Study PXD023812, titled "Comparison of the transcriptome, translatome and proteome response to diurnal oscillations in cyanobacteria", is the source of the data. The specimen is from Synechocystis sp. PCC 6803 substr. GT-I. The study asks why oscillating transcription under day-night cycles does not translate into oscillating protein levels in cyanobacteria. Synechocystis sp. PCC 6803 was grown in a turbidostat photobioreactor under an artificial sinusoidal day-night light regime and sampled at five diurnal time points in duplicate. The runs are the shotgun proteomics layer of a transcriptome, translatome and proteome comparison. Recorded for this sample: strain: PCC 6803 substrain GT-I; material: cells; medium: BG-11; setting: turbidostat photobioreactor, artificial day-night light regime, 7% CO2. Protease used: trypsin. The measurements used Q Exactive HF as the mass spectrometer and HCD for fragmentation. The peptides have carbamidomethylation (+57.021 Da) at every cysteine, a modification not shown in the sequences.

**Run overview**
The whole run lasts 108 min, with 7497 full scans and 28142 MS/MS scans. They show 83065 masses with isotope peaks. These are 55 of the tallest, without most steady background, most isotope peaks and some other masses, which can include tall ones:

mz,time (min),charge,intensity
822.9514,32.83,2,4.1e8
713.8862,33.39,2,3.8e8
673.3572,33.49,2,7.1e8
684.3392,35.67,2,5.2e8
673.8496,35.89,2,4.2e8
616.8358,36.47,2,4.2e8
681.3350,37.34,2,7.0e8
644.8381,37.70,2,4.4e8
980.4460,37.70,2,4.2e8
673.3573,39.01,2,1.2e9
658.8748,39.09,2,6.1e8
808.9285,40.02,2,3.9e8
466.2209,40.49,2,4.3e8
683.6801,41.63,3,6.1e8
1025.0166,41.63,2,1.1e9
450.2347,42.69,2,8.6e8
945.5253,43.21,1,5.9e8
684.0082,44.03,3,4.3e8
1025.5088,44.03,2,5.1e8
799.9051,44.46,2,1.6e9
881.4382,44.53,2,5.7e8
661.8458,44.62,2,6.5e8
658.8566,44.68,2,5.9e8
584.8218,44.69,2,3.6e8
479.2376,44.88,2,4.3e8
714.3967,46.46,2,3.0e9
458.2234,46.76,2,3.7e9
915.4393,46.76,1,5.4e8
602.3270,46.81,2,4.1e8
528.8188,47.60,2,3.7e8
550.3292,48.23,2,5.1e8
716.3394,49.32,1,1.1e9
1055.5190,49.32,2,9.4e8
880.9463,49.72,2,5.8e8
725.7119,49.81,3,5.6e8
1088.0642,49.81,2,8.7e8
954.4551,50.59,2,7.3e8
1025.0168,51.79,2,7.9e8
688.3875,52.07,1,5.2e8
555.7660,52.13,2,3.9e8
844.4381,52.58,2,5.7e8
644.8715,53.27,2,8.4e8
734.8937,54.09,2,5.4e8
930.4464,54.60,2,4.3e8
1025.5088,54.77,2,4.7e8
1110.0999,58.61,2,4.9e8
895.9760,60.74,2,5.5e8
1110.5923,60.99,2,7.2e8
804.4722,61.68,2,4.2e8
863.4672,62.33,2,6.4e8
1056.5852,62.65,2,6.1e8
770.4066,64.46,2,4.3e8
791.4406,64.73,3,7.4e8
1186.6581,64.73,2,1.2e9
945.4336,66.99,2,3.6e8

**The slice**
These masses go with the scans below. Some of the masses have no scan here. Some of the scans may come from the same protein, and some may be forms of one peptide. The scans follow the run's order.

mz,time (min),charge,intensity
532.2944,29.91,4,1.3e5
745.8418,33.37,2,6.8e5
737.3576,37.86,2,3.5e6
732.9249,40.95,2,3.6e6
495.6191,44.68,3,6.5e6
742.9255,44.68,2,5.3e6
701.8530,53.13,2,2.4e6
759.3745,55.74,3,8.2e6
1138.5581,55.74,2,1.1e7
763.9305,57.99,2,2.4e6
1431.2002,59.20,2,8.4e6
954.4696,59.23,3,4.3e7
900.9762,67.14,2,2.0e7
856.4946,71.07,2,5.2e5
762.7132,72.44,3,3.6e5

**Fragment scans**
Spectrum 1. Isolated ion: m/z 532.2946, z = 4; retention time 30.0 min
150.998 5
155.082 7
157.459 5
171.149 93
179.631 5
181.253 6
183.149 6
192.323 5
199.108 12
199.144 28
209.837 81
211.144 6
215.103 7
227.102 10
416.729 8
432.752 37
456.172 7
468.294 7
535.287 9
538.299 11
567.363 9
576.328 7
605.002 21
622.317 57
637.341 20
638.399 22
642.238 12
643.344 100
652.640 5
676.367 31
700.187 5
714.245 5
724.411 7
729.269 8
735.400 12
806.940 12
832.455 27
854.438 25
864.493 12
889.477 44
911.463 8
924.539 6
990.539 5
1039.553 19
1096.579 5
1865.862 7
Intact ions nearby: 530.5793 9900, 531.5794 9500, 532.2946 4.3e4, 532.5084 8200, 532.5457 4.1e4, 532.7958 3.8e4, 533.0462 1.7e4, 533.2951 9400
Assignments: y5 535.287 | y6 622.317 | y7 735.400 | y8 832.455 | y8²⁺ 416.729 | y9 889.477 | y16²⁺ 806.940 | y16³⁺ 538.299 | y18³⁺ 605.002 | y19³⁺ 643.344 | y20³⁺ 676.367 | b2 199.144 | a2 171.149 | int. GP 155.082 | int. PI-CO 183.149 | int. PI 211.144 | int. VD 215.103
Peptide call: VVDSLGRPIDGKGPISSTATR (confidence 90%)

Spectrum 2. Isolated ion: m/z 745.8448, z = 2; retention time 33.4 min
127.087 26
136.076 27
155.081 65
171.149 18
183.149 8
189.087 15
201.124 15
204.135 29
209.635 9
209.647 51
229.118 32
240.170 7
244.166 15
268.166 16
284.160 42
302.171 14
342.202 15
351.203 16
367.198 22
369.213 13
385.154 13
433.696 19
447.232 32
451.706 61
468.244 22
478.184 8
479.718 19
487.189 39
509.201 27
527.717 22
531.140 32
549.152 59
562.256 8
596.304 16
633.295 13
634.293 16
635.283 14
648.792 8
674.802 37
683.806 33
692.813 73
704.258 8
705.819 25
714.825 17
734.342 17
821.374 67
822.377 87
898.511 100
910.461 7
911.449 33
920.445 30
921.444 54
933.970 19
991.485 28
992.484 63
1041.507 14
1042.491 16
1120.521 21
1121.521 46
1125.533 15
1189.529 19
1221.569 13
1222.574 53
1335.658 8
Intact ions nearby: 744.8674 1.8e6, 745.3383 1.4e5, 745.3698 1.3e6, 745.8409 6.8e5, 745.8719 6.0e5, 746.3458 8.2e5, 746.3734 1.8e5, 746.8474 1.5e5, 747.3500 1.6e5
Assignments: y2 204.135 | y3 367.198 | y4 468.244 | y5 596.304 | y8 911.449 | y9 1042.491 | y10 1189.529 | b2 189.087 | b3 302.171 | y10-CH4SO 1125.533 | b3-H2O 284.160 | immonium Y 136.076
Peptide call: TSIM[Oxidation]MN[Deamidated]TVQTYGK (confidence 80%) / TSIMM[Oxidation]N[Deamidated]TVQTYGK (confidence 5%)
The fragments leave the site open.

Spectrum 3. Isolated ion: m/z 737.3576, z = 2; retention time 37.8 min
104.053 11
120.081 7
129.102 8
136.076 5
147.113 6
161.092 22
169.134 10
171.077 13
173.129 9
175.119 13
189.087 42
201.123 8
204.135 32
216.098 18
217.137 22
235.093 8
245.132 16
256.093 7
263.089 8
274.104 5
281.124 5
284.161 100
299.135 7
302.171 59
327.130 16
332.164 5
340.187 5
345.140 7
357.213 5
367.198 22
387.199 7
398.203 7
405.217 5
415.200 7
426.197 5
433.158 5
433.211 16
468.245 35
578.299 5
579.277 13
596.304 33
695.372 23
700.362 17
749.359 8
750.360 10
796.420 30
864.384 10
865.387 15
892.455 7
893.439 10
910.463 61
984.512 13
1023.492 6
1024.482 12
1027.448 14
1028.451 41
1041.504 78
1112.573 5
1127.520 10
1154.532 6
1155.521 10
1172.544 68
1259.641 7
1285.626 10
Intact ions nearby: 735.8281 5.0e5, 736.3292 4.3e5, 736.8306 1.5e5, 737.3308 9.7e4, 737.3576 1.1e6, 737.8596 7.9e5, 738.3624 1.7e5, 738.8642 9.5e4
Assignments: y1 147.113 | y2 204.135 | y3 367.198 | y4 468.245 | y5 596.304 | y6 695.372 | y7 796.420 | y8 910.463 | y9 1041.504 | y10 1172.544 | y11 1285.626 | b2 189.087 | b3 302.171 | b4 433.211 | y1-H2O 129.102 | y5-H2O 578.299 | y5-NH3 579.277 | y8-H2O 892.455 | y8-NH3 893.439 | y9-H2O 1023.492 | y9-NH3 1024.482 | y10-H2O 1154.532 | y10-NH3 1155.521 | b2-H2O 171.077 | b3-H2O 284.161 | b4-H2O 415.200 | a2 161.092 | a4 405.217 | int. SI-CO 173.129 | int. SI 201.123 | int. NT 216.098 | int. IM-CO 217.137 | int. MM-CO 235.093 | int. IM 245.132 | int. MM 263.089 | int. SIM 332.164 | immonium M 104.053 | immonium Y 136.076
Peptide call: TSIMMNTVQTYGK (confidence 99%)
Apparently also in the isolation window: EGSAVYDTFNPDR/2 at m/z 735.83, with y1 175.119 | b3 274.104 | b4 345.140 | y3 387.199 | y6 749.359 | y7 864.384 | y8 1027.448

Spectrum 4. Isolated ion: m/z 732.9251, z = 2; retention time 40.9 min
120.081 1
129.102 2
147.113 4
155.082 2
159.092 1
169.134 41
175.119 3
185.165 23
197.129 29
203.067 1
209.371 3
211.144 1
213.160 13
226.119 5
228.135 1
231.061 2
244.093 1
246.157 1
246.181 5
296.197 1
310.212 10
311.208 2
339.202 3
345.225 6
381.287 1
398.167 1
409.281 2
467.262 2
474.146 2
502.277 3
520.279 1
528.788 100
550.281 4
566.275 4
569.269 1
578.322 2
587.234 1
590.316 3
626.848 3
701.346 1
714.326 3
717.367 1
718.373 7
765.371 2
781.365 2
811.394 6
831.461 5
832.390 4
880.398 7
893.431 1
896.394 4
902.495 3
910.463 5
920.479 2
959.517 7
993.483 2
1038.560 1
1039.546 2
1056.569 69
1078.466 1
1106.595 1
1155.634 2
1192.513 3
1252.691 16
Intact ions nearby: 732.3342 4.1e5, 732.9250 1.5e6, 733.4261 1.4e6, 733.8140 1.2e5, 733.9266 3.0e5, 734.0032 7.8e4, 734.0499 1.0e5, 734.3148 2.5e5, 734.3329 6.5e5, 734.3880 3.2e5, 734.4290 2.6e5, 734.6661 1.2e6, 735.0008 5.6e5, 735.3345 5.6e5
Assignments: y1 147.113 | y2 246.181 | y5 590.316 | y6 718.373 | y7 831.461 | y8 902.495 | y9 959.517 | y10 1056.569 | y10²⁺ 528.788 | y11 1155.634 | y11²⁺ 578.322 | y12 1252.691 | y12²⁺ 626.848 | b2 213.160 | b3 310.212 | b4 409.281 | y1-H2O 129.102 | y6-NH3 701.346 | y10-H2O 1038.560 | y10-NH3 1039.546 | y10-NH3²⁺ 520.279 | a2 185.165 | a4 381.287 | int. PG 155.082 | int. PV-CO 169.134 | int. PV 197.129 | int. IP 211.144 | int. PGA 226.119 | int. PGAI 339.202 | int. PGAIQ 467.262
Peptide call: VIPVPGAIQNTEVK (confidence 99%)

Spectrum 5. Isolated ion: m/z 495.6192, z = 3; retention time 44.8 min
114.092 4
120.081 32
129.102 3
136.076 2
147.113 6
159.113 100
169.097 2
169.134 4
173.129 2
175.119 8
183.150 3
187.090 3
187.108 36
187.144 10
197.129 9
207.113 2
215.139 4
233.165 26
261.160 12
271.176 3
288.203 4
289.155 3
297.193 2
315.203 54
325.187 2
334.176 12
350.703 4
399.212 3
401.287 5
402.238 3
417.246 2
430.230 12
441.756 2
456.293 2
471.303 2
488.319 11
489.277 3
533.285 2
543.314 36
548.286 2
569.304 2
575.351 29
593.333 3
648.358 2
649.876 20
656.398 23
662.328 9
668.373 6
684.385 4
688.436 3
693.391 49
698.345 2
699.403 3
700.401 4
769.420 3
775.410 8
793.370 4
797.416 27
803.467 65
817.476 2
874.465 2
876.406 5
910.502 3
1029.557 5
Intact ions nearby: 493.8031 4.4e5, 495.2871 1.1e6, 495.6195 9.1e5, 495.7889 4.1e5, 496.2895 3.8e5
Assignments: y1 175.119 | y2 288.203 | y3 401.287 | y4 488.319 | y5 575.351 | y6 688.436 | y7 817.476 | y9 1029.557 | y10²⁺ 593.333 | y11²⁺ 649.876 | y12²⁺ 693.391 | b2 187.108 | b4 456.293 | b6 668.373 | b7 797.416 | b7²⁺ 399.212 | b8 910.502 | y2-NH3 271.176 | y12-H2O²⁺ 684.385 | b2-H2O 169.097 | a2 159.113 | a7 769.420
Peptide call: VSIRPDEISSIIR (confidence 99%)
Apparently also in the isolation window: SVFIIDPAK/2 at m/z 495.29, with y1 147.113 | y3 315.203 | b3 334.176 | y4 430.230 | y5 543.314 | y6 656.398 | y7 803.467

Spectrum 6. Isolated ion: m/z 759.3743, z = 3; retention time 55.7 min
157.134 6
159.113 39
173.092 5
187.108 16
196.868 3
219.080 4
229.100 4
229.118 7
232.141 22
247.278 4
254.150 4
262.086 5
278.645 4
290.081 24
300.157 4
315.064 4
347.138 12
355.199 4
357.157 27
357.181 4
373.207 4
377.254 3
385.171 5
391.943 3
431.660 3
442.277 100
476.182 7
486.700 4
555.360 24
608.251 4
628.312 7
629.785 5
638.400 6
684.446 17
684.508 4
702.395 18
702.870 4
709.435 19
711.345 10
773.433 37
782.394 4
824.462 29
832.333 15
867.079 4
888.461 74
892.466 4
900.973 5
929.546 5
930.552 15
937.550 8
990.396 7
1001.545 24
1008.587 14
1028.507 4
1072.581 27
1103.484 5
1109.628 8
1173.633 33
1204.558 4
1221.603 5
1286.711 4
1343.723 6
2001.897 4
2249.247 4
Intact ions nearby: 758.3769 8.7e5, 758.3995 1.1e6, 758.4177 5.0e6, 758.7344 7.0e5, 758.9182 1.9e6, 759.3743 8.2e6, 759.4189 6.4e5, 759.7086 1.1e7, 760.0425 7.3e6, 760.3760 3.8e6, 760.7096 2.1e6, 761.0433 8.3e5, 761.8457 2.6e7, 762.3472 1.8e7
Assignments: y2 232.141 | y4 442.277 | y5 555.360 | y6 702.395 | y7 773.433 | y8 888.461 | y9 1001.545 | y10 1072.581 | y11 1173.633 | y12 1286.711 | y13 1343.723 | y17²⁺ 900.973 | b2 187.108 | b3 347.138 | b4 476.182 | b7 832.333 | b9 990.396 | b10 1103.484 | y6-CH4SO 638.400 | y7-CH4SO 709.435 | y8-CH4SO 824.462 | y9-CH4SO 937.550 | y10-CH4SO 1008.587 | y11-CH4SO 1109.628 | y17-NH3²⁺ 892.466 | a2 159.113 | int. TA 173.092 | int. AM[Oxidation] 219.080 | int. PM 229.100 | int. ID 229.118 | int. CE-CO 262.086 | int. CE 290.081 | int. AID 300.157 | int. PMQ 357.157 | int. TGIT 373.207 | int. PMQTGI 628.312
Peptide call: SVCEPMQTGITAIDAM[Oxidation]IPIGR (confidence 99%)

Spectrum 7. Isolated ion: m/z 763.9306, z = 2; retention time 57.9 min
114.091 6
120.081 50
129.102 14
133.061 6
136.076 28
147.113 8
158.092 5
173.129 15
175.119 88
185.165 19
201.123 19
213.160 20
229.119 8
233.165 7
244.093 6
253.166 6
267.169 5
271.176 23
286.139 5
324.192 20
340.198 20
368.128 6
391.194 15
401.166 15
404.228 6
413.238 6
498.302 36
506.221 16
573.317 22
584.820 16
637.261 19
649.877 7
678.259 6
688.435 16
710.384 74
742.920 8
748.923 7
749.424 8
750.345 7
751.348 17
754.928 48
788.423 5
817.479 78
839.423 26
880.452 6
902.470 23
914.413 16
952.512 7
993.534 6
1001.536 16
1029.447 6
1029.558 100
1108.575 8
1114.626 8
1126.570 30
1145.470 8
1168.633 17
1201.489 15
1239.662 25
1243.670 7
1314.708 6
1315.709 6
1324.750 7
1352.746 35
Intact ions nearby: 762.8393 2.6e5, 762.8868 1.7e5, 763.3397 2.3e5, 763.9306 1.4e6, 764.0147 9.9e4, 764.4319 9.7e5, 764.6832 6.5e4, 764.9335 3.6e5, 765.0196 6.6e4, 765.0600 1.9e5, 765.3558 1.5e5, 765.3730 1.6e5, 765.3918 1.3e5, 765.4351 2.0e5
Compared with scan 5, the neutral mass is about 42.01 Da heavier. Shared peaks include that scan's y1, y6, y7, y9 and y11²⁺. Shifted by that mass: scan 5's b2 to 229.119, b4 to 498.302, b6 to 710.384, b7 to 839.423, b8 to 952.512.
Assignments: y1 175.119 | y6 688.435 | y7 817.479 | y9 1029.558 | y11²⁺ 649.877 | b2 229.119 | b4 498.302 | b6 710.384 | b7 839.423 | b8 952.512 | b10 1126.570 | b11 1239.662 | b12 1352.746 | y1-NH3 158.092 | y2-NH3 271.176 | y10-NH3 1168.633 | y10-NH3²⁺ 584.820 | b3-H2O 324.192 | b10-H2O 1108.575 | a1 114.091 | a2 201.123 | a12 1324.750 | precursor-H2O²⁺ 754.928
Peptide call: [Acetyl]-VSIRPDEISSIIR (confidence 99%)

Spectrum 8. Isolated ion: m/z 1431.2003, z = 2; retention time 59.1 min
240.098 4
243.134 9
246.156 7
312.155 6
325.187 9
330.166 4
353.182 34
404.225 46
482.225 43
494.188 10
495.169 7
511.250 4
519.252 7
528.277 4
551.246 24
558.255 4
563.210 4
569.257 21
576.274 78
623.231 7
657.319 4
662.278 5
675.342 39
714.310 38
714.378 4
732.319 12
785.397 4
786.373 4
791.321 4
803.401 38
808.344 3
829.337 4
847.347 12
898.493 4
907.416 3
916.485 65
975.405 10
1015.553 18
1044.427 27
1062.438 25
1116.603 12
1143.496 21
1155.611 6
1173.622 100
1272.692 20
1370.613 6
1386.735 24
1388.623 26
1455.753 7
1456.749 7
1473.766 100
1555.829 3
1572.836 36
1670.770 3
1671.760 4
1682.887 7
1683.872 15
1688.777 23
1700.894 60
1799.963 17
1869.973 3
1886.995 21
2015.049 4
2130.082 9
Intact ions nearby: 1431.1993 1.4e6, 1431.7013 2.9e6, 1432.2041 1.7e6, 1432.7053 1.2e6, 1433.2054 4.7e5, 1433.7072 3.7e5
Assignments: y2 246.156 | y4 404.225 | y5 519.252 | y6 576.274 | y7 675.342 | y8 803.401 | y9 916.485 | y10 1015.553 | y11 1116.603 | y12 1173.622 | y13 1272.692 | y14 1386.735 | y15 1473.766 | y16 1572.836 | y17 1700.894 | y18 1799.963 | y19 1886.995 | y20 2015.049 | y21 2130.082 | b2 240.098 | b3 353.182 | b4 482.225 | b5 569.257 | b6 732.319 | b7 847.347 | b8 975.405 | b9 1062.438 | b12 1388.623 | b15 1688.777 | y8-H2O 785.397 | y8-NH3 786.373 | y12-H2O 1155.611 | y15-H2O 1455.753 | y15-NH3 1456.749 | y17-H2O 1682.887 | y17-NH3 1683.872 | y19-NH3 1869.973 | b5-H2O 551.246 | b6-H2O 714.310 | b7-H2O 829.337 | b9-H2O 1044.427 | b10-H2O 1143.496 | b12-H2O 1370.613 | b15-H2O 1670.770 | b15-NH3 1671.760 | a3 325.187 | int. IE 243.134 | int. IES-H2O 312.155 | int. IES 330.166 | int. SYDQ 494.188 | int. ESYD 495.169
Peptide call: [Gln->pyro-Glu]-QQIESYDQSVQVSNVGTVLQVGDGTAR (confidence 99%)

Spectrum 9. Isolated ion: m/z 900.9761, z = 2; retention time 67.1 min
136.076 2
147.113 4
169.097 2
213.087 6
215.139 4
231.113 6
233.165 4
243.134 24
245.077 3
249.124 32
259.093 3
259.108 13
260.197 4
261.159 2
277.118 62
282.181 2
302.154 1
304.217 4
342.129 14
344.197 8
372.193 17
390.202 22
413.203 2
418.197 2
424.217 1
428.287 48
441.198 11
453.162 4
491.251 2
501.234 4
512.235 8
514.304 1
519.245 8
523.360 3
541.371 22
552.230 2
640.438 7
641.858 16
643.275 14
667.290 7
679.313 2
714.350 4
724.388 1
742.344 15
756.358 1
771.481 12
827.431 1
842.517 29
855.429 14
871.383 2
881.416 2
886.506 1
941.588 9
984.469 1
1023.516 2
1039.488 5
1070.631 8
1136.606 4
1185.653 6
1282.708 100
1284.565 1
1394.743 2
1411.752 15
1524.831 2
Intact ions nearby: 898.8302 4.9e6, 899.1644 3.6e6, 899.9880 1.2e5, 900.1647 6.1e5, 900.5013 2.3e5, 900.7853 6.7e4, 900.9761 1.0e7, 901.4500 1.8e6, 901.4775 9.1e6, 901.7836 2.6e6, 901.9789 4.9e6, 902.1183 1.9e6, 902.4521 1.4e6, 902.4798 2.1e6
Assignments: y1 147.113 | y2 260.197 | y4 428.287 | y5 541.371 | y6 640.438 | y7 771.481 | y8 842.517 | y9 941.588 | y10 1070.631 | y11 1185.653 | y12 1282.708 | y12²⁺ 641.858 | y13 1411.752 | y14 1524.831 | b2 277.118 | b3 390.202 | b4 519.245 | b2-H2O 259.108 | b3-H2O 372.193 | b4-H2O 501.234 | a2 249.124 | a4 491.251 | int. PA 169.097 | int. PD 213.087 | int. LE-CO 215.139 | int. FL-CO 233.165 | int. LE 243.134 | int. DE 245.077 | int. FL 261.159 | int. LPA 282.181 | int. VAM 302.154 | int. EPD 342.129 | int. MVL 344.197 | int. PDEV 441.198 | int. PDEVA 512.235 | int. PDEVAM 643.275
Peptide call: EFLEPDEVAMVLPALK (confidence 99%)
Apparently also in the isolation window: EALQFLLAQQYLNMGTTIGSSDSSK/3 at m/z 901.45, with y7 667.290 | y9 881.416 | b8 886.506 | y11 1039.488

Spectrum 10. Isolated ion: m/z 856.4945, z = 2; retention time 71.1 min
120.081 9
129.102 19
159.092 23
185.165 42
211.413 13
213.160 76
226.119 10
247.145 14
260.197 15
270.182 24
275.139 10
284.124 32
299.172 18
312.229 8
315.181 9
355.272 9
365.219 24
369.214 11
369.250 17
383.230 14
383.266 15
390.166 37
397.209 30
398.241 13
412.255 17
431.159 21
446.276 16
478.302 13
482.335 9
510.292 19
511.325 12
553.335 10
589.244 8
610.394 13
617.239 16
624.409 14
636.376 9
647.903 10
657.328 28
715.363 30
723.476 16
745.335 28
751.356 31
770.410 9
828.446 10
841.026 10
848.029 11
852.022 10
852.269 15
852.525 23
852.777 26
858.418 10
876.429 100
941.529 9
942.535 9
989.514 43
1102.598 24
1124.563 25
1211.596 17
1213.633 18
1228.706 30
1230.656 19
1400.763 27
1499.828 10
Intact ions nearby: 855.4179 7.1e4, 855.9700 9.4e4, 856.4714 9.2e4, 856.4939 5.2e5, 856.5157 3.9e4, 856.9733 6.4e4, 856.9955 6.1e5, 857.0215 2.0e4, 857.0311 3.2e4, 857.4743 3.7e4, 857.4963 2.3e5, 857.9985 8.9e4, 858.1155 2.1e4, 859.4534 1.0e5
Assignments: y2 260.197 | y3 446.276 | y7 876.429 | y8 989.514 | y9 1102.598 | y10 1230.656 | y12 1400.763 | y13 1499.828 | b2 213.160 | b3 312.229 | b4 369.250 | b5 482.335 | b6 610.394 | b7 723.476 | y7-H2O 858.418 | y10-NH3 1213.633 | a2 185.165 | int. LVG 270.182 | int. GLQ 299.172 | int. LVGL 383.266 | int. VGLQ 398.241 | int. GLQI 412.255 | int. PSMD 431.159 | int. PSMDW 617.239 | int. PSMDWK 745.335 | immonium W 159.092
Peptide call: VLVGLQILPSMDWKI (confidence 99%)

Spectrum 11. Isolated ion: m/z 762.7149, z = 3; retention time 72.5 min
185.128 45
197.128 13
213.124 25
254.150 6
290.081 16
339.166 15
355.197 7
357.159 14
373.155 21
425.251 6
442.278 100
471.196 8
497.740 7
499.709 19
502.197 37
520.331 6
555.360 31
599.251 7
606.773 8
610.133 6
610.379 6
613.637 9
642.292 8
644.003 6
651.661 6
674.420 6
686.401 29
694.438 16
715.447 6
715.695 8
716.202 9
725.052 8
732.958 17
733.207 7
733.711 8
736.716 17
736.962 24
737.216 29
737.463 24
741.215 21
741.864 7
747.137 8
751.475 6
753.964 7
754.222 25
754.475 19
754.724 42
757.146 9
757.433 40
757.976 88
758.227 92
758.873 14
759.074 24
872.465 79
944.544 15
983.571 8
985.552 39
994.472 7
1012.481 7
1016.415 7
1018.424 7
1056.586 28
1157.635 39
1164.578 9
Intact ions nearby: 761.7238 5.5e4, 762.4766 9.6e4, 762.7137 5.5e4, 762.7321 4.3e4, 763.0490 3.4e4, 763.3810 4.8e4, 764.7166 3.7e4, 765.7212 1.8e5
Assignments: y4 442.278 | y5 555.360 | y6 686.401 | y7 757.433 | y8 872.465 | y9 985.552 | y10 1056.586 | y11 1157.635 | b2 213.124 | b3 373.155 | b4 502.197 | b5 599.251 | b9 1016.415 | y4-NH3 425.251 | a2 185.128 | int. CE 290.081 | int. PMQ 357.159
Peptide call: [Delta:H(2)C(2)]-SVCEPMQTGITAIDAMIPIGR (confidence 85%)

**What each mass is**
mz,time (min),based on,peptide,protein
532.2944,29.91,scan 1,VVDSLGRPIDGKGPISSTATR,atpA
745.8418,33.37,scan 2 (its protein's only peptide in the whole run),TSIM[Oxidation]MN[Deamidated]TVQTYGK (site uncertain),Slr0607 protein (P74754) (rests on one peptide)
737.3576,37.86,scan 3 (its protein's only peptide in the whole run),TSIMMNTVQTYGK,Slr0607 protein (P74754) (rests on one peptide)
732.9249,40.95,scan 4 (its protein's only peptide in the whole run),VIPVPGAIQNTEVK,hsp17 (rests on one peptide)
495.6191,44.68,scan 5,VSIRPDEISSIIR,atpA
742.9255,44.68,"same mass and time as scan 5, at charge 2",VSIRPDEISSIIR,atpA
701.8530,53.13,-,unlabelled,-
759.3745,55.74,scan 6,SVCEPMQTGITAIDAM[Oxidation]IPIGR,atpA
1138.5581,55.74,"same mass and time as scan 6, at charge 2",SVCEPMQTGITAIDAM[Oxidation]IPIGR,atpA
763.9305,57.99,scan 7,[Acetyl]-VSIRPDEISSIIR,atpA
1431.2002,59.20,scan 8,[Gln->pyro-Glu]-QQIESYDQSVQVSNVGTVLQVGDGTAR,atpA
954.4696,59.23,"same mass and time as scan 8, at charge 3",[Gln->pyro-Glu]-QQIESYDQSVQVSNVGTVLQVGDGTAR,atpA
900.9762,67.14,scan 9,EFLEPDEVAMVLPALK,Slr0149 protein (P74448)
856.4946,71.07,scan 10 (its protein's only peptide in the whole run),VLVGLQILPSMDWKI,kaiB2 (rests on one peptide)
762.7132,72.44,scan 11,[Delta:H(2)C(2)]-SVCEPMQTGITAIDAMIPIGR,atpA

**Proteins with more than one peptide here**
- Scans 1, 5, 6, 7, 8 and 11: 4 peptides of ATP synthase subunit alpha (atpA, P27179). These scans cover residues 2-41, 108-128 and 142-162 of its 503 residues.